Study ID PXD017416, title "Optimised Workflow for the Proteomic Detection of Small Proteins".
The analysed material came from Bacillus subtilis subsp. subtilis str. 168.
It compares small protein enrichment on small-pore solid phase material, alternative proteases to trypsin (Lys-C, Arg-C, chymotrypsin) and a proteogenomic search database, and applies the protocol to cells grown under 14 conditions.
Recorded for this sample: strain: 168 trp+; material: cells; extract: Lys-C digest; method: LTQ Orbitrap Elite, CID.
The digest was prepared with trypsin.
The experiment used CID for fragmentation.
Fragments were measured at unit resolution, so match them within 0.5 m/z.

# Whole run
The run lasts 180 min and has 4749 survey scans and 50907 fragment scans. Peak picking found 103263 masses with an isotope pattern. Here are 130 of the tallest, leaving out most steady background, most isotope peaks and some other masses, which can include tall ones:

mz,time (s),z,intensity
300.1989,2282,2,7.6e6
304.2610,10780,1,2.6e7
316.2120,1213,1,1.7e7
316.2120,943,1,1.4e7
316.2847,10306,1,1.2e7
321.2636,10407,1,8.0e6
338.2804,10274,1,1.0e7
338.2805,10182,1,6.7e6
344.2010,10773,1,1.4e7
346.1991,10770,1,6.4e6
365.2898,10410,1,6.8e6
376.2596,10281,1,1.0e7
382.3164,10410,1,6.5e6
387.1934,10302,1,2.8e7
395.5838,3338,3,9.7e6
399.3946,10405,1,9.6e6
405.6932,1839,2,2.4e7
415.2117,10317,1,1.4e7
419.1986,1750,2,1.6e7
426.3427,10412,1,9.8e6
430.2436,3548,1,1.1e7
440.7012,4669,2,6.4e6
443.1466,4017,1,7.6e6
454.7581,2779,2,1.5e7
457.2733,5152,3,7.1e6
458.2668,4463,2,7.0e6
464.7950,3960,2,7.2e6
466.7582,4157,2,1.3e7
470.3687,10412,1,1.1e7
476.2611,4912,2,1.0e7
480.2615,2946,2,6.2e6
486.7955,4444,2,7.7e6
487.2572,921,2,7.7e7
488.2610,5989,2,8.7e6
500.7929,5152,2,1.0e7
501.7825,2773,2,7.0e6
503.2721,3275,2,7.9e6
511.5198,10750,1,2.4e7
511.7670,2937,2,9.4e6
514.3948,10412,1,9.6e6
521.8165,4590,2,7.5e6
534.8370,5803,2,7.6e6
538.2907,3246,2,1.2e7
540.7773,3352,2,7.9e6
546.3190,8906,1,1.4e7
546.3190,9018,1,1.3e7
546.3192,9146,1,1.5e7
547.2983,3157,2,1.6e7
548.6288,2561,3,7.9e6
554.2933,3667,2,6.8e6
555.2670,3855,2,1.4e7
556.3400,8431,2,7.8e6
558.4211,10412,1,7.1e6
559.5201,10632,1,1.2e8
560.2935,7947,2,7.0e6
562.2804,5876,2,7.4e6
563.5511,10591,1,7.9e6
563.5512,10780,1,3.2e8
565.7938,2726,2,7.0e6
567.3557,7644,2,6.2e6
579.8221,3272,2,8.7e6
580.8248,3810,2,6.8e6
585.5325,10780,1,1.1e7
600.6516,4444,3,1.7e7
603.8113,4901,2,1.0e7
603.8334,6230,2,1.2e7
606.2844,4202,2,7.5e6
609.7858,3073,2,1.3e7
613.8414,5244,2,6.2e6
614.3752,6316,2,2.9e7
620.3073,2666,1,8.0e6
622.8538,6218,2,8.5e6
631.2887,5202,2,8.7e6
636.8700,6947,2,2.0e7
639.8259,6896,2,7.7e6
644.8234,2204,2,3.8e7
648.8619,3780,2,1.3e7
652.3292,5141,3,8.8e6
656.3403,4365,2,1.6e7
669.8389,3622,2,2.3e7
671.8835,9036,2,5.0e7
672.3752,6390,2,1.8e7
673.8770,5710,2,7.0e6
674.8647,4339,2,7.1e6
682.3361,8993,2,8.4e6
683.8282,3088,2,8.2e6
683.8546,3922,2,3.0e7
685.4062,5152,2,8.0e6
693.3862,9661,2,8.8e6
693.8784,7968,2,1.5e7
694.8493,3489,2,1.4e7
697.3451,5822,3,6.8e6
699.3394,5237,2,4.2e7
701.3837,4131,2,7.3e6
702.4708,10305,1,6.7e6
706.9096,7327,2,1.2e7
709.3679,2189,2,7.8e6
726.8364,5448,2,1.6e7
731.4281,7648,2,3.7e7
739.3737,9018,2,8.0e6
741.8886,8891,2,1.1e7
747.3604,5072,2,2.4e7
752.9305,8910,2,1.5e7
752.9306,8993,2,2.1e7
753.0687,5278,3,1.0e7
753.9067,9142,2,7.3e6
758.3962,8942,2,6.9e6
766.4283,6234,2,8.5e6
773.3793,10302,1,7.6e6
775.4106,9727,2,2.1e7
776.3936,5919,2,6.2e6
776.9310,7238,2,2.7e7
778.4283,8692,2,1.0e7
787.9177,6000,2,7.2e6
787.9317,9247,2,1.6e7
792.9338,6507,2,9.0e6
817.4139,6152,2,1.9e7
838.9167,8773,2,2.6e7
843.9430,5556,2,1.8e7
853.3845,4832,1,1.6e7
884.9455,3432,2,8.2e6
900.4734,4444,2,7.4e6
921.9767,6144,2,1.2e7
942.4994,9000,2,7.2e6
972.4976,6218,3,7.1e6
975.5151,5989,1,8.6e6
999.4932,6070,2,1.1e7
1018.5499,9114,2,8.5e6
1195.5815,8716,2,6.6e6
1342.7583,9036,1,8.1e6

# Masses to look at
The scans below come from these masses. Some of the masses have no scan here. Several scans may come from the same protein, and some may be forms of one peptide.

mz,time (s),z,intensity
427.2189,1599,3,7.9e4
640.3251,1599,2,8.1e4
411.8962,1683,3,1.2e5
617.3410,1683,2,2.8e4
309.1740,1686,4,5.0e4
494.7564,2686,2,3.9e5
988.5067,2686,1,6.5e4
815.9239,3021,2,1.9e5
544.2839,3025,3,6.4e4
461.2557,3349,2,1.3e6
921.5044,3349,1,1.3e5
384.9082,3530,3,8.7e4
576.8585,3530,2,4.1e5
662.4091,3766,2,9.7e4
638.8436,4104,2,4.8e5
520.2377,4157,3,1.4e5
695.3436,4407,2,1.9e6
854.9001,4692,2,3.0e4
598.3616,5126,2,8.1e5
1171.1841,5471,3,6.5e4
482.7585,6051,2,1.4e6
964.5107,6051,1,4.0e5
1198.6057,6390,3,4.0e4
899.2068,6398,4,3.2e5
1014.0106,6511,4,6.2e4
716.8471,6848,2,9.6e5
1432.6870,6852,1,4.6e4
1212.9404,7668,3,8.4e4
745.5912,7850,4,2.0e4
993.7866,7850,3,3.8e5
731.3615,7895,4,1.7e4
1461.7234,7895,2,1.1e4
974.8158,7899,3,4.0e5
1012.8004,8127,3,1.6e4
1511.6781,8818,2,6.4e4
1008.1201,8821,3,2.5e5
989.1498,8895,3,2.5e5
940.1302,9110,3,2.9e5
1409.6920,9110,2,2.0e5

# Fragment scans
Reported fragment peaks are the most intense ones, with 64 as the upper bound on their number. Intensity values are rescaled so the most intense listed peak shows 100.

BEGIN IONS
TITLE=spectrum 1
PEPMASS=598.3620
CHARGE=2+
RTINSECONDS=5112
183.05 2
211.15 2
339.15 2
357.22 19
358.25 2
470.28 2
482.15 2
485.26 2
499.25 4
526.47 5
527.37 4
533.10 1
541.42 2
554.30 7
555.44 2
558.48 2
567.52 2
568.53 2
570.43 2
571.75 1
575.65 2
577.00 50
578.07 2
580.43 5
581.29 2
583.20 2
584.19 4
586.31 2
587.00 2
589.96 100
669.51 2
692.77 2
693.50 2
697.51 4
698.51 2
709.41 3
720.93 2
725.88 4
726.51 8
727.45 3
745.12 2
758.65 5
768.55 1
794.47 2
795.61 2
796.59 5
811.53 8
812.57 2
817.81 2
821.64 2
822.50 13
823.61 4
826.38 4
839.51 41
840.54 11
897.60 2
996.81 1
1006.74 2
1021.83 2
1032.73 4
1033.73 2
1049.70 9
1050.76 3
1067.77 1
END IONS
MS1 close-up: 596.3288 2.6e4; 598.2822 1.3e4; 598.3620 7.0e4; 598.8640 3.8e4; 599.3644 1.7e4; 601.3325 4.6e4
Candidate sequences:
1. [Carbamyl]-RVAEGLGLPIK (confidence 85%)
Source protein: Vegetative catalase (katA, P26901)
Peak assignments: 839.51 -> b8, 357.22 -> y3, 822.50 -> b8-17, 840.54 -> b8 isotope, 1049.70 -> b10, 726.51 -> b7, 811.53 -> a8, 697.51 -> y7, 823.61 -> b8-17 isotope, 499.25 -> b4, 1032.73 -> b10-17, 826.38 -> y8, 1050.76 -> b10 isotope, 727.45 -> b7 isotope, 709.41 -> b7-17, 1033.73 -> b10-17 isotope, 897.60 -> y9, 669.51 -> b6, 358.25 -> y3 isotope, 698.51 -> y7 isotope

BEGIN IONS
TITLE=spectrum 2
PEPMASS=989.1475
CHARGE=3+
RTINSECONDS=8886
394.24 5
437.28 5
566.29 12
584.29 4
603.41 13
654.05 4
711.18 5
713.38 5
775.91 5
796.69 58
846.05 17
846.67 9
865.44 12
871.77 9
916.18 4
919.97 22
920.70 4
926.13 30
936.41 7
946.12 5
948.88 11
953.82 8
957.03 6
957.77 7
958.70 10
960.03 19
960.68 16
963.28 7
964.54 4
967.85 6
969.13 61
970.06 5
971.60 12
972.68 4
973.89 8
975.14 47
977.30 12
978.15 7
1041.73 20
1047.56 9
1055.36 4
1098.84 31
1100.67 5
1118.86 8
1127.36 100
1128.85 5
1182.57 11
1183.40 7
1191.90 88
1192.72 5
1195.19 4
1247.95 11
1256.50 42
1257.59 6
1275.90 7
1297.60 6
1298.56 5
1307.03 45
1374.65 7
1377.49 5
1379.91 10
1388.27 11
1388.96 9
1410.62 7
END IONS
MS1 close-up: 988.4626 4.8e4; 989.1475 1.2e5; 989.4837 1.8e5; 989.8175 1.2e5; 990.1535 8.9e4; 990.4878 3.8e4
Candidate sequences:
1. [Carbamyl]-FYTEEGNYDIVGNNTPVFFIRDAIK (confidence 85%)
Source protein: Vegetative catalase (katA, P26901)
Peak assignments: 1127.36 -> y20^2, 1191.90 -> y21^2, 796.69 -> y14^2, 1307.03 -> y23^2 or y11, 1256.50 -> y22^2, 1098.84 -> y19^2, 926.13 -> y24^3, 1041.73 -> y18^2, 960.03 -> y17^2, 846.05 -> y15^2, 603.41 -> y10^2, 566.29 -> b4-18, 1182.57 -> b20^2 or y21-18^2, 1388.27 -> y24^2, 871.77 -> y23^3 or b15-18^2, 1047.56 -> b8, 1374.65 -> b11, 713.38 -> b5, 437.28 -> b3-18, 711.18 -> y12^2, 654.05 -> y11^2

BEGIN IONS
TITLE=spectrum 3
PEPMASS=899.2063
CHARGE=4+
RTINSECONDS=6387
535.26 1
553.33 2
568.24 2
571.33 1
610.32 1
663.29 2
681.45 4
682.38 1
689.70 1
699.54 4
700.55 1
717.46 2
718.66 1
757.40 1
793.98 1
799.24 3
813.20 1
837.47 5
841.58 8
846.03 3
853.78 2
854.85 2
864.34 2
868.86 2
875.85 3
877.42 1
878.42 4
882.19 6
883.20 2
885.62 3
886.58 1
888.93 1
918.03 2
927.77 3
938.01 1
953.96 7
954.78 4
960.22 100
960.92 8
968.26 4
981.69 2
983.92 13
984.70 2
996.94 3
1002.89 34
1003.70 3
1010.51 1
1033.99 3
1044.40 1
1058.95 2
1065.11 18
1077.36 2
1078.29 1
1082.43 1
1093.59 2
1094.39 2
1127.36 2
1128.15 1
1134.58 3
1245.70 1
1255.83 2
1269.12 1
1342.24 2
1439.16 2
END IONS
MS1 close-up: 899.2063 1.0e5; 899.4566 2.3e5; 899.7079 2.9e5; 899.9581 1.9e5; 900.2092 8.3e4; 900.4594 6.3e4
Candidate sequences:
1. LTTSWGAPVGDNQNSMTAGSRGPTLIQDVHLLEK (confidence 99%)
Source protein: Vegetative catalase (katA, P26901)
Peak assignments: 960.22 -> y27^3, 1002.89 -> y29^3, 983.92 -> y28^3, 882.19 -> y16^2, 968.26 -> y18^2, 799.24 -> y22^3, 1077.36 -> y20^2

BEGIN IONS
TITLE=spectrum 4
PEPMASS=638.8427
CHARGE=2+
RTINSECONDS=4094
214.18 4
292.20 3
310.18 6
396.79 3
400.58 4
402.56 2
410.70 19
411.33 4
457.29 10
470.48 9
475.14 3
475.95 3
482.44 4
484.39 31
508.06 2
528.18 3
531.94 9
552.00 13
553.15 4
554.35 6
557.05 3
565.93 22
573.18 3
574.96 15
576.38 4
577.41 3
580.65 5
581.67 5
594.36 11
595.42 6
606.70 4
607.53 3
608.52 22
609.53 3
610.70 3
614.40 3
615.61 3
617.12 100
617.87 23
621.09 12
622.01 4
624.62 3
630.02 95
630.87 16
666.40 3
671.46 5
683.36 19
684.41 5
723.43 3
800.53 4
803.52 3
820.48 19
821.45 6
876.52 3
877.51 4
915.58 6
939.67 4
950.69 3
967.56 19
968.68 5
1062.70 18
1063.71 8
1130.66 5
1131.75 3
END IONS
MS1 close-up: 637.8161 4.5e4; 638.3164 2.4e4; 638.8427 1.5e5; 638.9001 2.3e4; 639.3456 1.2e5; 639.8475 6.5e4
Candidate sequences:
1. [Carbamyl]-LRQIEHFYK (confidence 80%)
Source protein: Vegetative catalase (katA, P26901), if the peptide is right
Peak assignments: 630.02 -> prec-18^2, 484.39 -> b7^2, 565.93 -> b8^2, 820.48 -> b6, 683.36 -> b5, 967.56 -> b7, 552.00 -> y8-18^2, 594.36 -> y4, 457.29 -> y3, 821.45 -> b6 isotope, 554.35 -> b4, 310.18 -> y2, 968.68 -> b7 isotope, 684.41 -> b5 isotope, 1130.66 -> b8, 1131.75 -> b8 isotope, 666.40 -> b5-17, 803.52 -> b6-17, 723.43 -> y5, 292.20 -> y2-18

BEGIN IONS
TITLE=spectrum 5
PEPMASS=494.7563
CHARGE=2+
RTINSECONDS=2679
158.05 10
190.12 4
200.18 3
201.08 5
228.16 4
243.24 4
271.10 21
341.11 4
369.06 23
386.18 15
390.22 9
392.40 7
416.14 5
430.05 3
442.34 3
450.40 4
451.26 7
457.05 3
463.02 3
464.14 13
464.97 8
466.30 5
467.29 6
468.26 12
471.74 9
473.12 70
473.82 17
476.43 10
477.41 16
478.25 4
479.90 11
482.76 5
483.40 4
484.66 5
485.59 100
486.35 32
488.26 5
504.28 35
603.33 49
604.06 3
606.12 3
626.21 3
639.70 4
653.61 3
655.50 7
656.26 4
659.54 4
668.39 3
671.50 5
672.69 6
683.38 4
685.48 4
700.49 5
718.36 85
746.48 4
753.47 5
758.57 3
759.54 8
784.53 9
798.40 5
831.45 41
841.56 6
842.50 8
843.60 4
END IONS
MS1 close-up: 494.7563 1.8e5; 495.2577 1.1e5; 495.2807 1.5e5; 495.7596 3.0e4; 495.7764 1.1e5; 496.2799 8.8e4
Candidate sequences:
1. [Carbamyl]-NLDVNTAAK (confidence 90%)
Source protein: Vegetative catalase (katA, P26901)
Peak assignments: 485.59 -> prec-18^2, 718.36 -> y7, 603.33 -> y6, 831.45 -> y8, 504.28 -> y5, 369.06 -> b3-17, 271.10 -> b2, 386.18 -> b3, 468.26 -> b4-17, 158.05 -> b1, 390.22 -> y4, 842.50 -> b8, 467.29 -> b4-18, 201.08 -> y2-17, 243.24 -> a2, 843.60 -> b8 isotope, 683.38 -> b6-17, 200.18 -> y2-18

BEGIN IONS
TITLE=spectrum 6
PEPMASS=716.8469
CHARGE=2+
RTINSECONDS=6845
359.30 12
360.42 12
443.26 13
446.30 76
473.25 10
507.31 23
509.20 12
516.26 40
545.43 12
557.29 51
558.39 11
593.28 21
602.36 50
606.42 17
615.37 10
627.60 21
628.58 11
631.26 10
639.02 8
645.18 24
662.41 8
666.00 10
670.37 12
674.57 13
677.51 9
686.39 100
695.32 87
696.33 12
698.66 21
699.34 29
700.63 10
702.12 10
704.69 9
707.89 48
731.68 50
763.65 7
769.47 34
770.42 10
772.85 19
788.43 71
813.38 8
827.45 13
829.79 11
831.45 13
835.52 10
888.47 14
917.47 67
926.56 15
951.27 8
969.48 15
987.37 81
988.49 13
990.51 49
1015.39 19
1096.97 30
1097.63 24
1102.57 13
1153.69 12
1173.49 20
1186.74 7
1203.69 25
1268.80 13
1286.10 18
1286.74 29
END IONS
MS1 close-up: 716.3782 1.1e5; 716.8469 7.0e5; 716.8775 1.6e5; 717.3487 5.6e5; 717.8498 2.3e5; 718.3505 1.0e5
Candidate sequences:
1. [Carbamyl]-WTNAEGEGVWIK (confidence 90%)
Source protein: Vegetative catalase (katA, P26901)
Peak assignments: 987.37 -> b9, 446.30 -> y3, 788.43 -> y7, 917.47 -> y8, 602.36 -> y5, 707.89 -> prec-18^2, 516.26 -> b4, 1203.69 -> y11, 645.18 -> b5, 1173.49 -> b10, 969.48 -> b9-18, 888.47 -> b8, 988.49 -> y9, 831.45 -> b7, 1102.57 -> y10, 545.43 -> y4, 813.38 -> b7-18, 1186.74 -> y11-17

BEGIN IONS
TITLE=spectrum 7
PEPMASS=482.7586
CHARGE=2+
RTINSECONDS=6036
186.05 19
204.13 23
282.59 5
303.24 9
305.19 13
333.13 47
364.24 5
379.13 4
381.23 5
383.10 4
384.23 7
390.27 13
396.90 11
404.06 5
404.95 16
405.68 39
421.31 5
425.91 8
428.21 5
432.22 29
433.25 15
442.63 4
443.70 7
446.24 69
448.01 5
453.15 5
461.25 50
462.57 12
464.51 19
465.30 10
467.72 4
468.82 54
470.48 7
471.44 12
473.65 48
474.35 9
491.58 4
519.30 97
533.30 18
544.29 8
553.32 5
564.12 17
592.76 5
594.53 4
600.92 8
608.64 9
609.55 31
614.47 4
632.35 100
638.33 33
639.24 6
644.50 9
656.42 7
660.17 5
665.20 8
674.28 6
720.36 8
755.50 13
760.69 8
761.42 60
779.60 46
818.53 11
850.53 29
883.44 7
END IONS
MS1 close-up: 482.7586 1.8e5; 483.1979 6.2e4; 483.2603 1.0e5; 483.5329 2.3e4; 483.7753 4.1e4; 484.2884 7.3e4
Candidate sequences:
1. [Carbamyl]-AAFLSEVGK (confidence 90%)
Source protein: Vegetative catalase (katA, P26901)
Peak assignments: 632.35 -> y6, 519.30 -> y5, 446.24 -> b4, 761.42 -> b7, 473.65 -> prec-18^2, 333.13 -> b3, 779.60 -> y7, 432.22 -> y4, 850.53 -> y8, 204.13 -> y2, 186.05 -> b2, 533.30 -> b5, 305.19 -> a3, 390.27 -> y7^2, 818.53 -> b8, 303.24 -> y3, 425.91 -> y8^2, 428.21 -> b4-18

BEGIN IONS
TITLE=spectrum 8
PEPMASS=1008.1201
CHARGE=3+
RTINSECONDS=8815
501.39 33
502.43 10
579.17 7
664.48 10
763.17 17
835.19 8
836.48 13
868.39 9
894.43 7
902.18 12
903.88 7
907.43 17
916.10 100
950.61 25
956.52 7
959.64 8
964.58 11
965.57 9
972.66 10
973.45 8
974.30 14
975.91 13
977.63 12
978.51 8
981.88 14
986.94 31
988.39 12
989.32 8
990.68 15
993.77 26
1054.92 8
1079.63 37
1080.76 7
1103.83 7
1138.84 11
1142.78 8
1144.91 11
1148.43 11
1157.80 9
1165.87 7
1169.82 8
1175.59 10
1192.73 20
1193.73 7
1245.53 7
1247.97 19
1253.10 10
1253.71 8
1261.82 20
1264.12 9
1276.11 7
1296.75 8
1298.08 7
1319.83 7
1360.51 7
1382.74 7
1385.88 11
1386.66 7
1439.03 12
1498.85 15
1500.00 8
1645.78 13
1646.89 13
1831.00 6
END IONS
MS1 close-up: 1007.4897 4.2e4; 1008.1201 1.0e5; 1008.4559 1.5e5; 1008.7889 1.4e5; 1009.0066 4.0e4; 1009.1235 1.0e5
Candidate sequences:
1. [Carbamyl]-IAGENPDYHTEDLFNAIENGDYPAWK (confidence 30%)
Source protein: Vegetative catalase (katA, P26901), if the peptide is right
Peak assignments: 916.10 -> b16^2, 1079.63 -> y9, 501.39 -> y4, 950.61 -> y8, 1261.82 -> b22^2, 1192.73 -> y10, 763.17 -> y13^2, 1498.85 -> b13, 836.48 -> y7, 1646.89 -> b14 isotope, 1645.78 -> b14, 1439.03 -> b25^2, 502.43 -> y4 isotope, 664.48 -> y5, 972.66 -> b17^2, 1175.59 -> y10-17, 1253.71 -> b11-17, 1500.00 -> b13 isotope, 956.52 -> y25^3, 1193.73 -> y10 isotope, 1080.76 -> y9 isotope, 1831.00 -> b16

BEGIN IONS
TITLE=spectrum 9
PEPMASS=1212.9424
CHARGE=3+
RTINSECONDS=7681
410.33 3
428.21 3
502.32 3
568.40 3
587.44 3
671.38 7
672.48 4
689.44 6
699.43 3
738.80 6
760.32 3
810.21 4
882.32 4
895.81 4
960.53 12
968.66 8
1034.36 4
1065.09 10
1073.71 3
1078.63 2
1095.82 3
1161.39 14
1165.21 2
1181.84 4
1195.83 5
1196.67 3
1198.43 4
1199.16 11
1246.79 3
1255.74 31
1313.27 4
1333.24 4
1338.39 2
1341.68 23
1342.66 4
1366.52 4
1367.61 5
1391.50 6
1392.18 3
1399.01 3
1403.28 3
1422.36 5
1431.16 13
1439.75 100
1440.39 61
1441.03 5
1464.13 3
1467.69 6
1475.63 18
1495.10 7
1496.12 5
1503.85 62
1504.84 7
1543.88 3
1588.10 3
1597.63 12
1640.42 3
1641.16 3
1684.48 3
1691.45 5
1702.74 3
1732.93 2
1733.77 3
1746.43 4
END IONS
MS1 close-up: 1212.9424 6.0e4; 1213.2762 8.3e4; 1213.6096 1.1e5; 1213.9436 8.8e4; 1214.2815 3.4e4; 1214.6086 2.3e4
Candidate sequences:
1. [Carbamyl]-LTTSWGAPVGDNQNSMTAGSRGPTLIQDVHLLEK (confidence 35%)
Source protein: Vegetative catalase (katA, P26901), if the peptide is right
Peak assignments: 1161.39 -> y33^3, 1431.16 -> y27-17^2, 671.38 -> b6-18, 1467.69 -> b14-17, 672.48 -> b6-18 isotope, 428.21 -> b4-18, 1702.74 -> b16, 760.32 -> b7, 502.32 -> y4, 1165.21 -> b23^2

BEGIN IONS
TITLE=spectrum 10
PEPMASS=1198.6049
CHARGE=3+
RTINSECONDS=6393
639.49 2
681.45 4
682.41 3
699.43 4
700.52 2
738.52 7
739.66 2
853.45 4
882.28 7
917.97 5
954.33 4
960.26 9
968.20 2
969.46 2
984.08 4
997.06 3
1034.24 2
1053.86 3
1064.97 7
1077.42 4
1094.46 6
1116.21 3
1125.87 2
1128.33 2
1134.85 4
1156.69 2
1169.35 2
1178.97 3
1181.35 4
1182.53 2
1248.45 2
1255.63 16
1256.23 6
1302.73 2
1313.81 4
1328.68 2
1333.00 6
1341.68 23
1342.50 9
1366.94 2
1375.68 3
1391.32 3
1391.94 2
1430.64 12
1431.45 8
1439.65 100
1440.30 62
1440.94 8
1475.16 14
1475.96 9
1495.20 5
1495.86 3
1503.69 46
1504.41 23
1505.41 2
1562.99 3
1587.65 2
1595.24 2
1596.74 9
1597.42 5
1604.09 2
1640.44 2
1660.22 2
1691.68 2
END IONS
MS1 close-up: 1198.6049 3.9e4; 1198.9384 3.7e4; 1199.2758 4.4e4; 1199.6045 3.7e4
Candidate sequences:
1. LTTSWGAPVGDNQNSMTAGSRGPTLIQDVHLLEK (confidence 90%)
Source protein: Vegetative catalase (katA, P26901)
Peak assignments: 1439.65 -> y27^2, 1503.69 -> y29^2, 1255.63 -> y23^2, 1475.16 -> y28^2, 1430.64 -> y27-18^2 or y27-17^2, 1596.74 -> y30^2, 960.26 -> y27^3, 738.52 -> y6, 699.43 -> b7-18, 739.66 -> y6 isotope, 700.52 -> b7-18 isotope

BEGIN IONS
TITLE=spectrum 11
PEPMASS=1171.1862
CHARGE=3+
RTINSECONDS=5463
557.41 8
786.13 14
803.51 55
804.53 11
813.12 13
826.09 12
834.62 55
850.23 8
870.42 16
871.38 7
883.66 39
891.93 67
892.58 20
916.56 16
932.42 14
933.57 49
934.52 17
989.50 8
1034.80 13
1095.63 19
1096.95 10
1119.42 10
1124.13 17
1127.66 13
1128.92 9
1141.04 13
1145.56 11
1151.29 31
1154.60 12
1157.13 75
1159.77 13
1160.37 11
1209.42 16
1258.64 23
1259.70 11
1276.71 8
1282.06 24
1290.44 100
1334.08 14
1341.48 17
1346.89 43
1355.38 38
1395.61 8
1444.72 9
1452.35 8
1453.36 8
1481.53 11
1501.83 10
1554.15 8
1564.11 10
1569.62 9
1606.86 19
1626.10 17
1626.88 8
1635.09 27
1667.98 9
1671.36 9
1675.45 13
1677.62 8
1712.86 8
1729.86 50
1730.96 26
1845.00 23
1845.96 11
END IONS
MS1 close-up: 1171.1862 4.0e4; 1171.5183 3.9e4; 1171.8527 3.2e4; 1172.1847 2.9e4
Candidate sequences:
1. [Carbamyl]-VNNYQRDGQMRFDDNGGGSVYYEPNSFGGPK (confidence 30%)
Source protein: Vegetative catalase (katA, P26901), if the peptide is right
Peak assignments: 1290.44 -> y24^2, 891.93 -> b14^2, 803.51 -> y8, 834.62 -> b13^2, 1729.86 -> y17, 933.57 -> b7, 1355.38 -> b23^2, 1635.09 -> b29^2, 1730.96 -> y17 isotope, 1845.00 -> y18, 1258.64 -> y11, 1095.63 -> y10, 934.52 -> b7 isotope, 1209.42 -> b21^2, 916.56 -> b7-17, 932.42 -> y9, 1127.66 -> b20^2, 1034.80 -> b18^2, 1845.96 -> y18 isotope, 1259.70 -> y11 isotope, 804.53 -> y8 isotope, 1501.83 -> y14, 1667.98 -> b13, 1444.72 -> y13, 1712.86 -> y17-17

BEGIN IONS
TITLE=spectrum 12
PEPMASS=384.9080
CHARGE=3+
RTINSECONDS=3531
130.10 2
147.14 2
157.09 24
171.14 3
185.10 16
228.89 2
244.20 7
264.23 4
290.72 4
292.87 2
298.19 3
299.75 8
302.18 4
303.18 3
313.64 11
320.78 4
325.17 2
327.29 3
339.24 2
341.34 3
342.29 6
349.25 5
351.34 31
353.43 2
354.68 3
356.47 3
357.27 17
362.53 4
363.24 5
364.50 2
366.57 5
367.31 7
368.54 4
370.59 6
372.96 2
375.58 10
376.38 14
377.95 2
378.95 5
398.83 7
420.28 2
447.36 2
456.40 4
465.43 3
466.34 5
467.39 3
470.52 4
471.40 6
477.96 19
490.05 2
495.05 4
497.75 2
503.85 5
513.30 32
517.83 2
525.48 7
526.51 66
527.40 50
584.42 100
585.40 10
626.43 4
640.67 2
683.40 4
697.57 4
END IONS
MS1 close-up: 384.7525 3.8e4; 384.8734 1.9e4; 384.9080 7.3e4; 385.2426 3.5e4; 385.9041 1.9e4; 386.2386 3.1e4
Compared with scan 1, this peptide measures about 43.01 Da lighter. Shared peaks include scan 1's y3 and y7. Shifted by that mass: that scan's b4 to 456.40, b6 to 626.43, b7 to 683.40.
Candidate sequences:
1. RVAEGLGLPIK (confidence 99%)
Source protein: Vegetative catalase (katA, P26901)
Peak assignments: 513.30 -> b5, 357.27 -> y3, 313.64 -> b6^2, 626.43 -> b6, 683.40 -> b7, 320.78 -> y6^2, 697.57 -> y7, 264.23 -> y5^2, 456.40 -> b4, 327.29 -> b3, 147.14 -> y1

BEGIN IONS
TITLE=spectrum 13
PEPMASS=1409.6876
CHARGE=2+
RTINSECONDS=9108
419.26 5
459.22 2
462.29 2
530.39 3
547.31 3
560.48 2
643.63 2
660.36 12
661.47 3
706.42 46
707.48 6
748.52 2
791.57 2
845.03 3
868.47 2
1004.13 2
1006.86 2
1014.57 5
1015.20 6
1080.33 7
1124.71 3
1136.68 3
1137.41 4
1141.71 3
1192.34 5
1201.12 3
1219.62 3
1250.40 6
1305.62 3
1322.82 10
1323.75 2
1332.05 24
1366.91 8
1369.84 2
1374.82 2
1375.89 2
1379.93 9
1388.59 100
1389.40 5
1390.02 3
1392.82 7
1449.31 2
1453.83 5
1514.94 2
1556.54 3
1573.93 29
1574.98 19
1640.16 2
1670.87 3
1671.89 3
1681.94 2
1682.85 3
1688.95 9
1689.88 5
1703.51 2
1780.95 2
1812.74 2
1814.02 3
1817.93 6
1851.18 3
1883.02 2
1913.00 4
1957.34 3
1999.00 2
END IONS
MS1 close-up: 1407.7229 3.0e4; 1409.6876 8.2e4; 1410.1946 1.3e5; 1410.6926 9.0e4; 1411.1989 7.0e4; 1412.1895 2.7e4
Candidate sequences:
1. [Carbamyl]-LYVQIMPLEDANTYRFDPFDVTK (confidence 85%)
Source protein: Vegetative catalase (katA, P26901)
Peak assignments: 1388.59 -> y11, 706.42 -> y6, 1573.93 -> y13, 1332.05 -> y22^2, 1574.98 -> y13 isotope, 660.36 -> b5, 1322.82 -> y22-18^2, 1688.95 -> y14, 1080.33 -> y18^2, 1817.93 -> y15, 707.48 -> y6 isotope, 1250.40 -> y21^2, 1389.40 -> y11 isotope, 419.26 -> b3, 1689.88 -> y14 isotope, 1014.57 -> y17^2, 1913.00 -> y16-18, 547.31 -> b4, 661.47 -> b5 isotope, 845.03 -> y14^2, 1124.71 -> y9, 530.39 -> b4-17, 1670.87 -> y14-18, 1136.68 -> y19^2, 462.29 -> y4, 791.57 -> b6

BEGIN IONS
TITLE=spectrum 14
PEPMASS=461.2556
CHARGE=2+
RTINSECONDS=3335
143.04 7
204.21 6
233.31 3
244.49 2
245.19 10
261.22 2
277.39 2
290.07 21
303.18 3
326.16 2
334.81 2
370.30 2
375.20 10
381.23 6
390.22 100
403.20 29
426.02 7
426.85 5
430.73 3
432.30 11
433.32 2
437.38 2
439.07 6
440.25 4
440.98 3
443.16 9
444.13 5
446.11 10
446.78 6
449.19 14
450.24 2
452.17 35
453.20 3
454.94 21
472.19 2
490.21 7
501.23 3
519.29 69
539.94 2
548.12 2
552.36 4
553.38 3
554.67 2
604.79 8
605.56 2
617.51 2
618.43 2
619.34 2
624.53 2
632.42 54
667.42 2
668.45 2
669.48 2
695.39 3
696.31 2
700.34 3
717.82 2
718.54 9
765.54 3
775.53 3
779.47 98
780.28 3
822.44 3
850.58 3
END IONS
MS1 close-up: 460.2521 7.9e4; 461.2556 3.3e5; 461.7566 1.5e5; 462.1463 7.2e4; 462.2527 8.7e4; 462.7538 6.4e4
Against scan 7, this peptide measures about 43.01 Da lighter. Shared peaks include scan 7's y2, y3, y4, y5, y6, y7, y7^2 and y8. Shifted by that mass: scan 7's b2 to 143.04, b3 to 290.07, b4 to 403.20, b5 to 490.21, b7 to 718.54.
Candidate sequences:
1. AAFLSEVGK (confidence 99%)
Source protein: Vegetative catalase (katA, P26901)
Peak assignments: 390.22 -> y7^2, 779.47 -> y7, 519.29 -> y5, 632.42 -> y6, 452.17 -> prec-18^2, 403.20 -> b4, 290.07 -> b3, 432.30 -> y4, 375.20 -> a4, 718.54 -> b7, 143.04 -> b2, 490.21 -> b5, 204.21 -> y2, 303.18 -> y3, 501.23 -> y5-18, 700.34 -> b7-18, 775.53 -> b8, 780.28 -> y7 isotope, 850.58 -> y8, 433.32 -> y4 isotope, 472.19 -> b5-18, 619.34 -> b6

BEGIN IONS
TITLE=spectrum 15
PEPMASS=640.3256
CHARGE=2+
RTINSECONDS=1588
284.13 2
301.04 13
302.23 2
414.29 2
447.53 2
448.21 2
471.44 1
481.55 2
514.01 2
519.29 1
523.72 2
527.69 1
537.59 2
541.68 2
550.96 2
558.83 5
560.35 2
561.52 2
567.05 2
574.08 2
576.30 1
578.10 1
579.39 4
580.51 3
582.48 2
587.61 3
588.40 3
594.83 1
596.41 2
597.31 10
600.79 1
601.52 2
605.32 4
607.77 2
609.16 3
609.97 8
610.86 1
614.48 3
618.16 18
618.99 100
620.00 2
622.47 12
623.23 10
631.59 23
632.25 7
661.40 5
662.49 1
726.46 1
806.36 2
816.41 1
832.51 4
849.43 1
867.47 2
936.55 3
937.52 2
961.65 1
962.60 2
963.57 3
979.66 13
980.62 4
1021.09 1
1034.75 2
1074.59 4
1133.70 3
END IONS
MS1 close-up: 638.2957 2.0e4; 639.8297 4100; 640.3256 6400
Candidate sequences:
1. YHFK[Carbamyl]TEQGVK (confidence 90%)
Source protein: Vegetative catalase (katA, P26901)
Peak assignments: 618.99 -> b4, 631.59 -> prec-18^2, 301.04 -> b2, 979.66 -> y8, 661.40 -> y6, 980.62 -> y8 isotope, 1133.70 -> b9, 620.00 -> b4 isotope, 414.29 -> y4-17, 662.49 -> y6 isotope

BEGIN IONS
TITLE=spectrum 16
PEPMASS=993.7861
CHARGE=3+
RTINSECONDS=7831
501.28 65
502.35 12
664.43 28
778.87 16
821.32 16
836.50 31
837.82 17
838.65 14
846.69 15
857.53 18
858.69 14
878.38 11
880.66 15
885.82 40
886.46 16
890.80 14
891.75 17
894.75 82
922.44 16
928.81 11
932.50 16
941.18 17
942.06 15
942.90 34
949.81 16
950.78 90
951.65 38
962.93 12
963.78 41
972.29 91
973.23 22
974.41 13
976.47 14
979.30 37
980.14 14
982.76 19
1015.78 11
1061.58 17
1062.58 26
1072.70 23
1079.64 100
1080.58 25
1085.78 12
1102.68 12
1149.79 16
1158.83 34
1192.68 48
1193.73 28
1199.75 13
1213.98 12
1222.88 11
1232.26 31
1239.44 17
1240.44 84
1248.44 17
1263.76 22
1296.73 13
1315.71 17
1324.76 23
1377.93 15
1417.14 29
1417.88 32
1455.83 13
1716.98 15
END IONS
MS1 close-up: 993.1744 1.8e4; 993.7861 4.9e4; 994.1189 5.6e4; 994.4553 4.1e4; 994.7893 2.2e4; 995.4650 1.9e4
Candidate sequences:
1. IAGENPDYHTEDLFNAIENGDYPAWK (confidence 99%)
Source protein: Vegetative catalase (katA, P26901)
Peak assignments: 1079.64 -> y9, 950.78 -> y8 or b17^2, 1240.44 -> b22^2, 894.75 -> b16^2, 501.28 -> y4, 1192.68 -> y10, 1158.83 -> b21^2, 836.50 -> y7, 1417.14 -> b25^2, 1193.73 -> y10 isotope, 664.43 -> y5, 1062.58 -> y9-17, 1072.70 -> b19^2, 1263.76 -> y11, 1248.44 -> y21^2, 1061.58 -> y9-18, 1149.79 -> b21-18^2, 1377.93 -> y12, 1716.98 -> b15, 1455.83 -> b13, 1199.75 -> y20^2, 502.35 -> y4 isotope, 1015.78 -> b18^2

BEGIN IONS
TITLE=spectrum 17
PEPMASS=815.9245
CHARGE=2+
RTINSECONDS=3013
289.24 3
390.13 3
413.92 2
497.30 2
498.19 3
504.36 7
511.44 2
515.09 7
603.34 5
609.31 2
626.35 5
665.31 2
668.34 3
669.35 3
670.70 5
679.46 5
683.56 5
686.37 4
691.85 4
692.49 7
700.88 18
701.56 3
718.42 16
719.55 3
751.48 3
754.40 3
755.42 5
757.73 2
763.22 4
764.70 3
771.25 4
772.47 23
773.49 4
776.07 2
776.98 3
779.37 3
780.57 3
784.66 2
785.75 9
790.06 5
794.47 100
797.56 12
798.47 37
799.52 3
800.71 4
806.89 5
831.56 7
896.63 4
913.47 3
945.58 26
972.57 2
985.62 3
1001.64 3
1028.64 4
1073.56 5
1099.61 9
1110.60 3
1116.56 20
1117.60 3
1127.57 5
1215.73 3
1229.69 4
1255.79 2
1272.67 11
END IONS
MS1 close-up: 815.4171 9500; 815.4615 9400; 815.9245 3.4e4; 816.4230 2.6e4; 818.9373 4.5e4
Compared with scan 5, the neutral mass is about 642.34 Da heavier. Shared peaks include that scan's y4, y5, y6, y7 and y8. Shifted by that mass: that scan's b2 to 913.47 (b8 here), b3 to 1028.64 (b9 here).
Candidate sequences:
1. TEQGVK[Carbamyl]NLDVNTAAK (confidence 90%)
Source protein: Vegetative catalase (katA, P26901)
Peak assignments: 945.58 -> y9, 772.47 -> a7, 1116.56 -> y10, 700.88 -> y13^2, 718.42 -> y7, 1272.67 -> y12, 1099.61 -> y10-17 or a10, 831.56 -> y8, 504.36 -> y5, 603.34 -> y6, 1127.57 -> b10, 806.89 -> prec-18^2, 686.37 -> b6, 1028.64 -> b9, 1110.60 -> b10-17, 1117.60 -> y10 isotope, 669.35 -> b6-17, 390.13 -> y4, 913.47 -> b8, 668.34 -> b6-18, 498.19 -> b5-17, 1215.73 -> y11, 719.55 -> y7 isotope, 289.24 -> y3, 497.30 -> b5-18

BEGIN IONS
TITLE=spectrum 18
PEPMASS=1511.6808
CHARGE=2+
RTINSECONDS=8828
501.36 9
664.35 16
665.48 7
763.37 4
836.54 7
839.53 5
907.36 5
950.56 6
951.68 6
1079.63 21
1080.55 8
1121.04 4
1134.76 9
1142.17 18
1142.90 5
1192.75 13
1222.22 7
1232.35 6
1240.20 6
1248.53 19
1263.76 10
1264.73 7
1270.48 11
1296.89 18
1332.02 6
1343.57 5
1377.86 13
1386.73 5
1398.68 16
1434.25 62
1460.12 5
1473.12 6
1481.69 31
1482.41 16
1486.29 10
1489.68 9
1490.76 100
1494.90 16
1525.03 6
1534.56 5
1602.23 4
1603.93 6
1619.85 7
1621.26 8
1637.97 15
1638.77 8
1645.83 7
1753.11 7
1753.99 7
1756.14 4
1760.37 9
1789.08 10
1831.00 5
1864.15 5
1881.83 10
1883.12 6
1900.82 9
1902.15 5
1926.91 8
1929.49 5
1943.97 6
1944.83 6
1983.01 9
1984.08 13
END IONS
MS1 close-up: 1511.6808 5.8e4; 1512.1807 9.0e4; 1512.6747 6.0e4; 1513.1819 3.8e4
Compared with scan 16, the neutral mass is about 43.01 Da heavier. Shared peaks include that scan's y4, y5, y7, y9, y10, y11, y12 and y21^2.
Candidate sequences:
1. [Carbamyl]-IAGENPDYHTEDLFNAIENGDYPAWK (confidence 80%)
Source protein: Vegetative catalase (katA, P26901), if the peptide is right
Peak assignments: 1481.69 -> b13-17, 1079.63 -> y9, 1248.53 -> y21^2, 1142.17 -> y19^2, 664.35 -> y5, 1637.97 -> y14, 1984.08 -> y17 isotope, 1377.86 -> y12, 1192.75 -> y10, 1270.48 -> b11, 1881.83 -> y16, 1263.76 -> y11, 1983.01 -> y17, 501.36 -> y4, 1926.91 -> b17-17, 1638.77 -> y14 isotope, 1080.55 -> y9 isotope, 836.54 -> y7, 1753.99 -> y15 isotope, 1619.85 -> y14-18, 1753.11 -> y15, 665.48 -> y5 isotope, 1645.83 -> b14, 1264.73 -> y11 isotope, 950.56 -> y8, 1943.97 -> b17, 1944.83 -> b17 isotope, 1831.00 -> b16

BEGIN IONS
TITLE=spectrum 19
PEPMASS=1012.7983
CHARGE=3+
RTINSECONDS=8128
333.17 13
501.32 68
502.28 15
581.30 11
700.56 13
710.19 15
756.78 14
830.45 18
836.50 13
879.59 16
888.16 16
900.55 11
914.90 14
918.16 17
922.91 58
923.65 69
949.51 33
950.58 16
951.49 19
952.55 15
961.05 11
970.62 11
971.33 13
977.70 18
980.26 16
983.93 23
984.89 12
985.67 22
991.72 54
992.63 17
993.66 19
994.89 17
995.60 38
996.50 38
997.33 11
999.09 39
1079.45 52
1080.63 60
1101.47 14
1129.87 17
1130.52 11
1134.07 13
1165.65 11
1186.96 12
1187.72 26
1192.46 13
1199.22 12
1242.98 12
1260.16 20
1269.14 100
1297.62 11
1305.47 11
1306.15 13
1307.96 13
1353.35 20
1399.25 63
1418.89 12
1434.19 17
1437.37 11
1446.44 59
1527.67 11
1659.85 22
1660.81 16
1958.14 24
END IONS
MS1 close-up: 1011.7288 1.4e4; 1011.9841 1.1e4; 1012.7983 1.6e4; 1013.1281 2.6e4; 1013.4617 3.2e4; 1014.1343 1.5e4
Relative to scan 16, this peptide measures about 57.04 Da heavier. Recurring here: that scan's y4, y7, y9 and y10. Shifted by that mass, divided by the ion's charge: scan 16's b16^2 to 922.91, b19^2 to 1101.47, b21^2 to 1186.96.
Candidate sequences:
1. [Carbamidomethyl]-IAGENPDYHTEDLFNAIENGDYPAWK (confidence 55%)
Source protein: Vegetative catalase (katA, P26901), if the peptide is right
Peak assignments: 501.32 -> y4, 922.91 -> b16^2, 991.72 -> y17^2, 1079.45 -> y9, 1659.85 -> b14, 830.45 -> b14^2, 1129.87 -> b20^2, 1660.81 -> b14 isotope, 502.28 -> y4 isotope, 756.78 -> b13^2, 1101.47 -> b19^2, 1192.46 -> y10, 700.56 -> b12^2, 333.17 -> y2, 836.50 -> y7, 1186.96 -> b21^2, 900.55 -> b8-17, 1305.47 -> y22^2, 970.62 -> b17-18^2

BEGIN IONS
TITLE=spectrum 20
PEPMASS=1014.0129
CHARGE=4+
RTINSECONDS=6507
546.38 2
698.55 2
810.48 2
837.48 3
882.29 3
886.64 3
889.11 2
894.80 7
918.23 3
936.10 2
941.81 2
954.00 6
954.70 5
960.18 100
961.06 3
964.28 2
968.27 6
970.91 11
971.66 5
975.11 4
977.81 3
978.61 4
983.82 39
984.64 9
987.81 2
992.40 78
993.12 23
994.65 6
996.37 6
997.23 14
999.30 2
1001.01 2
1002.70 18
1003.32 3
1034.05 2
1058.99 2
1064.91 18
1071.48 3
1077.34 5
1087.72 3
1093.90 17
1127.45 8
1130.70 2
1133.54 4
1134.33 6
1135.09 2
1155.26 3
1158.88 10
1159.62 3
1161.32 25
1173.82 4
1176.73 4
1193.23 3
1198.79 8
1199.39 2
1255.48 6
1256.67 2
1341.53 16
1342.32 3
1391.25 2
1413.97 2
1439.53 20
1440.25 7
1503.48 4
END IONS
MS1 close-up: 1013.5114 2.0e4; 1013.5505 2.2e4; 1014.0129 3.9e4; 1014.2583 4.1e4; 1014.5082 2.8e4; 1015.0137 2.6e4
Candidate sequences:
1. [Carbamyl]-SSNKLTTSWGAPVGDNQNSMTAGSRGPTLIQDVHLLEK (confidence 25%)
2. SSNK[Carbamyl]LTTSWGAPVGDNQNSMTAGSRGPTLIQDVHLLEK (confidence 5%)
The site of the modification is ambiguous.
Source protein: Vegetative catalase (katA, P26901), if the peptide is right
Peak assignments (first sequence): 960.18 -> y27^3, 983.82 -> y28^3, 1161.32 -> y33^3, 1439.53 -> y27^2, 1002.70 -> y29^3, 1064.91 -> y30^3, 1093.90 -> y31^3, 1341.53 -> y25^2, 1127.45 -> y32^3, 1134.33 -> y21^2, 994.65 -> b19^2, 1503.48 -> y29^2, 1176.73 -> b11, 1159.62 -> b11-17

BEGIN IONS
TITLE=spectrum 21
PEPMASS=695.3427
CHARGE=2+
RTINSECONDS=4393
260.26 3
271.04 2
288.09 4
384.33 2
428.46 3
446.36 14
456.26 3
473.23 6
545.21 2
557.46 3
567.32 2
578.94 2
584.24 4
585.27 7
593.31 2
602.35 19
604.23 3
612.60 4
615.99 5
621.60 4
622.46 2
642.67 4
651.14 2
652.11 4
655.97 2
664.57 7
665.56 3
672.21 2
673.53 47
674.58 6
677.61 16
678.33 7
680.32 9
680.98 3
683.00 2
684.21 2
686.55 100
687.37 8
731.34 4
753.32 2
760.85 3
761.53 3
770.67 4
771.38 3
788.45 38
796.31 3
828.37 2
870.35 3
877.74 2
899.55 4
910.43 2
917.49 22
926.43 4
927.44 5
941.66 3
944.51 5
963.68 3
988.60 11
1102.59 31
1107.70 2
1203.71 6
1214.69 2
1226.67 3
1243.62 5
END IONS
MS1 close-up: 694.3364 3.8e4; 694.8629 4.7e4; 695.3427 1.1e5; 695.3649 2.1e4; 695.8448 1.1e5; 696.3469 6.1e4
Against scan 6, the neutral mass is about 43.01 Da lighter. Recurring here: scan 6's y3, y7, y8, y9, y10 and y11. Moved by the same mass: that scan's b4 to 473.23, b9 to 944.51.
Candidate sequences:
1. WTNAEGEGVWIK (confidence 99%)
Source protein: Vegetative catalase (katA, P26901)
Peak assignments: 686.55 -> prec-18^2, 788.45 -> y7, 1102.59 -> y10, 917.49 -> y8, 602.35 -> b5 or y5, 446.36 -> y3, 988.60 -> y9, 585.27 -> b5-17, 473.23 -> b4, 1203.71 -> y11, 927.44 -> b9-17, 944.51 -> b9, 1243.62 -> b11, 288.09 -> b2, 899.55 -> y8-18, 584.24 -> b5-18, 926.43 -> b9-18, 1226.67 -> b11-17, 456.26 -> b4-17, 828.37 -> b8-17, 384.33 -> b3-18

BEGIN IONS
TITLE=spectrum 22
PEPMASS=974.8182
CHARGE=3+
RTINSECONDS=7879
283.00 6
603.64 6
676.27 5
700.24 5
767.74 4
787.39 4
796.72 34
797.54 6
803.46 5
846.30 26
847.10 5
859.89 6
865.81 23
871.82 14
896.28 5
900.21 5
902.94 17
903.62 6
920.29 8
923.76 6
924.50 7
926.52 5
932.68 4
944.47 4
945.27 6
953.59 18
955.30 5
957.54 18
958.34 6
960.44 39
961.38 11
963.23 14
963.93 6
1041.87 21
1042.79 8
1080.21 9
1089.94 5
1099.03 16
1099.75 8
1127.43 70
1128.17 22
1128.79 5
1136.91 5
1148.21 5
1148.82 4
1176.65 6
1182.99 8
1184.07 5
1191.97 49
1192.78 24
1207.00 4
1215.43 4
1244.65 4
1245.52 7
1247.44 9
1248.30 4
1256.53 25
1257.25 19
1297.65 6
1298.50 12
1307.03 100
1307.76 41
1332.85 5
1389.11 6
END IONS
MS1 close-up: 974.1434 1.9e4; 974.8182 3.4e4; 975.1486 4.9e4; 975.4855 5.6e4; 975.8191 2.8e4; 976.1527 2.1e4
Compared with scan 2, this peptide measures about 42.99 Da lighter. Shared peaks include scan 2's y14^2, y15^2, y17^2, y18^2, y19^2, y20^2, y21^2 and y22^2.
Candidate sequences:
1. FYTEEGNYDIVGNNTPVFFIRDAIK (confidence 99%)
Source protein: Vegetative catalase (katA, P26901)
Peak assignments: 1307.03 -> y23^2 or y11, 1127.43 -> y20^2, 1191.97 -> y21^2, 960.44 -> y17^2, 796.72 -> y14^2, 846.30 -> y15^2, 1256.53 -> y22^2, 1041.87 -> y18^2, 957.54 -> b17^2, 902.94 -> y16^2, 1099.03 -> y19^2, 871.82 -> y23^3, 1247.44 -> y22-18^2 or y22-17^2, 1215.43 -> b10-17

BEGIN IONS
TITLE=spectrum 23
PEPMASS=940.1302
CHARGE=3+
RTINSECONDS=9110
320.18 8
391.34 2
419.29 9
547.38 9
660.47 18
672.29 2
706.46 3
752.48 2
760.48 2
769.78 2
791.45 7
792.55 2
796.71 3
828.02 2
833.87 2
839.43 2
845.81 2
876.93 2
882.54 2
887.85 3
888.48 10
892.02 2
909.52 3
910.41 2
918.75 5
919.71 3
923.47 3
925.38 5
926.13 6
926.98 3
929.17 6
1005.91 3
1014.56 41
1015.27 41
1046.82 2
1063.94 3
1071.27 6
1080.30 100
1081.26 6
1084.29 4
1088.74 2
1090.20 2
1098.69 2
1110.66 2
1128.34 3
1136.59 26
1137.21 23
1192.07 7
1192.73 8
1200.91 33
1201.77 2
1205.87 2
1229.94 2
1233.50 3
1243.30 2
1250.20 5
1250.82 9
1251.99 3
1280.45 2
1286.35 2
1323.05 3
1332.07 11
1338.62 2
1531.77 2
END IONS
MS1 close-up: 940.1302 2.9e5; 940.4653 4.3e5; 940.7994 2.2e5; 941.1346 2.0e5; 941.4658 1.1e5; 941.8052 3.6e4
The same neutral mass as scan 13, at another charge and at about the same time. The peaks in common include that scan's b5, b6, y6, y17^2, y18^2, y19^2, y21^2 and y22^2.
Candidate sequences:
1. [Carbamyl]-LYVQIMPLEDANTYRFDPFDVTK (confidence 85%)
Source protein: Vegetative catalase (katA, P26901)
Peak assignments: 1080.30 -> y18^2, 1014.56 -> y17^2, 1200.91 -> y20^2, 1136.59 -> y19^2, 660.47 -> b5, 1332.07 -> y22^2, 888.48 -> b7, 419.29 -> b3, 547.38 -> b4, 320.18 -> b2, 791.45 -> b6, 926.13 -> b15^2, 1250.20 -> y21^2, 909.52 -> y15^2, 706.46 -> y6, 391.34 -> a3, 1286.35 -> b21^2, 792.55 -> b6 isotope, 1531.77 -> b13

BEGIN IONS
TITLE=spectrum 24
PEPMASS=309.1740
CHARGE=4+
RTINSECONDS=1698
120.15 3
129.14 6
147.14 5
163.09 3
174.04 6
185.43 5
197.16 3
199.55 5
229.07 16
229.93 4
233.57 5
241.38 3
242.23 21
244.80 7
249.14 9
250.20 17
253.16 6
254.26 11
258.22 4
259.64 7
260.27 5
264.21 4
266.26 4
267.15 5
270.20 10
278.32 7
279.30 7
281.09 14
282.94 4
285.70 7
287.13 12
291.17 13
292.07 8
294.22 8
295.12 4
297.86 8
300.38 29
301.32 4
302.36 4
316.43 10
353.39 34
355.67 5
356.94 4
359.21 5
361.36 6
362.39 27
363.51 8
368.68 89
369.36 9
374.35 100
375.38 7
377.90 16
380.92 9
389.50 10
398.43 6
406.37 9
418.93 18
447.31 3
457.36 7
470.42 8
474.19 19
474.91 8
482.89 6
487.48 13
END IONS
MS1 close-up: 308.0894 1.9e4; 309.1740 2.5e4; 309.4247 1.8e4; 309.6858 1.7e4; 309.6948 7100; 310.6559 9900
Candidate sequences:
1. LRQIEHFYK (confidence 98%)
Source protein: Vegetative catalase (katA, P26901)
Peak assignments: 374.35 -> y8^3, 353.39 -> y5-18^2, 362.39 -> y5^2, 418.93 -> y6^2, 389.50 -> b6^2, 270.20 -> b2, 297.86 -> y4^2, 457.36 -> y3, 147.14 -> y1, 120.15 -> F immonium

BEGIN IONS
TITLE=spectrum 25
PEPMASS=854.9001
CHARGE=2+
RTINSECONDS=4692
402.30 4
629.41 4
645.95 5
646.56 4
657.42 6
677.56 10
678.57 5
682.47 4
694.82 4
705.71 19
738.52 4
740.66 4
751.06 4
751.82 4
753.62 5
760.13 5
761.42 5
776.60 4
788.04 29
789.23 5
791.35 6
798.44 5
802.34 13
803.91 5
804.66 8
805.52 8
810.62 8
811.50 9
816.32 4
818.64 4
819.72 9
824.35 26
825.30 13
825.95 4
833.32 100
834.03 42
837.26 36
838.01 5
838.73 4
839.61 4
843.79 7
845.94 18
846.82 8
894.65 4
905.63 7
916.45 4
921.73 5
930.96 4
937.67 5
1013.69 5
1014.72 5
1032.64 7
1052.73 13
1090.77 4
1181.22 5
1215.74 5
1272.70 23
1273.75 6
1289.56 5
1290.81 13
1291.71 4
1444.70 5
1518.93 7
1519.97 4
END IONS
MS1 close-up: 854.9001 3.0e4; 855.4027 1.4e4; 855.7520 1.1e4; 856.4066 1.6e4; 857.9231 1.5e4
Candidate sequences: unidentified

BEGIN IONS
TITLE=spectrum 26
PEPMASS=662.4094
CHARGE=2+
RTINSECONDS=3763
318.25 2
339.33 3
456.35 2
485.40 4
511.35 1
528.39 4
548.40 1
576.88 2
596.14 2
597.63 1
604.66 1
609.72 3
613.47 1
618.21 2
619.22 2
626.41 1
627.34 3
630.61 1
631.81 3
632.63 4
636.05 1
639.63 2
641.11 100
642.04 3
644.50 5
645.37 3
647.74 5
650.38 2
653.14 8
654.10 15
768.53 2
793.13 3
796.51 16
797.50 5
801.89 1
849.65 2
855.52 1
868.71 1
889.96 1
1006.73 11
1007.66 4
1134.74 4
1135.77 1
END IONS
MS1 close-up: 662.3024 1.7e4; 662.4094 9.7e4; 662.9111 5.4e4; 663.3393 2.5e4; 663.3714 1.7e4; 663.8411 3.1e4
Candidate sequences:
1. RVAEGLGLPIKK[Carbamyl] (confidence 30%)
2. RVAEGLGLPIK[Carbamyl]K (confidence 5%)
The site of the modification is ambiguous.
Source protein: Vegetative catalase (katA, P26901), if the peptide is right
Peak assignments (first sequence): 796.51 -> b8, 1006.73 -> b10, 797.50 -> b8 isotope, 1007.66 -> b10 isotope, 528.39 -> y4, 485.40 -> a5, 1134.74 -> b11, 456.35 -> b4, 768.53 -> a8, 318.25 -> y2, 1135.77 -> b11 isotope, 626.41 -> b6

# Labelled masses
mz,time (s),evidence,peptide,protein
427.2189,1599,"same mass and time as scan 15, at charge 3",YHFK[Carbamyl]TEQGVK,katA
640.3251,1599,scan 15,YHFK[Carbamyl]TEQGVK,katA
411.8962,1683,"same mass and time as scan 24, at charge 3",LRQIEHFYK,katA
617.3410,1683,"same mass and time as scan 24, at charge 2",LRQIEHFYK,katA
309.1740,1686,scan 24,LRQIEHFYK,katA
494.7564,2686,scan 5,[Carbamyl]-NLDVNTAAK,katA
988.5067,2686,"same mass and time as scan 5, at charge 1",[Carbamyl]-NLDVNTAAK,katA
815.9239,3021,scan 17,TEQGVK[Carbamyl]NLDVNTAAK,katA
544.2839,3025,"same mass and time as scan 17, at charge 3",TEQGVK[Carbamyl]NLDVNTAAK,katA
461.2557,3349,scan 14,AAFLSEVGK,katA
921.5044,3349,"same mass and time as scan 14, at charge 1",AAFLSEVGK,katA
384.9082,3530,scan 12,RVAEGLGLPIK,katA
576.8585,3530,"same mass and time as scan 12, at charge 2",RVAEGLGLPIK,katA
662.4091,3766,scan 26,RVAEGLGLPIKK[Carbamyl] (only a guess),"katA, if the peptide is right"
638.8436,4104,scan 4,[Carbamyl]-LRQIEHFYK (uncertain),"katA, if the peptide is right"
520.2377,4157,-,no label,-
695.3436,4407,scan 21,WTNAEGEGVWIK,katA
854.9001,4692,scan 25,no label,-
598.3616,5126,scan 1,[Carbamyl]-RVAEGLGLPIK,katA
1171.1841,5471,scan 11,[Carbamyl]-VNNYQRDGQMRFDDNGGGSVYYEPNSFGGPK (only a guess),"katA, if the peptide is right"
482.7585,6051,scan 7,[Carbamyl]-AAFLSEVGK,katA
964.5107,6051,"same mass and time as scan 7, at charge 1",[Carbamyl]-AAFLSEVGK,katA
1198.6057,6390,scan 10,LTTSWGAPVGDNQNSMTAGSRGPTLIQDVHLLEK,katA
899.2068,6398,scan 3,LTTSWGAPVGDNQNSMTAGSRGPTLIQDVHLLEK,katA
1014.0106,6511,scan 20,[Carbamyl]-SSNKLTTSWGAPVGDNQNSMTAGSRGPTLIQDVHLLEK (only a guess),"katA, if the peptide is right"
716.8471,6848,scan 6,[Carbamyl]-WTNAEGEGVWIK,katA
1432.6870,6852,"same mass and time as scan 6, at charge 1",[Carbamyl]-WTNAEGEGVWIK,katA
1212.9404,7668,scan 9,[Carbamyl]-LTTSWGAPVGDNQNSMTAGSRGPTLIQDVHLLEK (only a guess),"katA, if the peptide is right"
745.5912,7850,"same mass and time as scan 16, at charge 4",IAGENPDYHTEDLFNAIENGDYPAWK,katA
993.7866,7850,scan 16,IAGENPDYHTEDLFNAIENGDYPAWK,katA
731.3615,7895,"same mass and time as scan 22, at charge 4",FYTEEGNYDIVGNNTPVFFIRDAIK,katA
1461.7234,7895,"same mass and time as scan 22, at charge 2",FYTEEGNYDIVGNNTPVFFIRDAIK,katA
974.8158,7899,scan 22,FYTEEGNYDIVGNNTPVFFIRDAIK,katA
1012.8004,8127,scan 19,[Carbamidomethyl]-IAGENPDYHTEDLFNAIENGDYPAWK (uncertain),"katA, if the peptide is right"
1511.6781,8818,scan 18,[Carbamyl]-IAGENPDYHTEDLFNAIENGDYPAWK (uncertain),"katA, if the peptide is right"
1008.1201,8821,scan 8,[Carbamyl]-IAGENPDYHTEDLFNAIENGDYPAWK (only a guess),"katA, if the peptide is right"
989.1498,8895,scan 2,[Carbamyl]-FYTEEGNYDIVGNNTPVFFIRDAIK,katA
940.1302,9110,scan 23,[Carbamyl]-LYVQIMPLEDANTYRFDPFDVTK,katA
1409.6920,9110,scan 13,[Carbamyl]-LYVQIMPLEDANTYRFDPFDVTK,katA

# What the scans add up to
- Scans 1, 2, 3, 5, 6, 7, 10, 12, 13, 14, 15, 16, 17, 21, 22, 23 and 24: 11 peptides of Vegetative catalase (katA, P26901). These scans cover residues 6-39, 76-84, 115-139, 201-280, 454-462 and 470-480 of its 483 residues. Scans 4, 8, 9, 11, 18, 19, 20 and 26 may belong here too.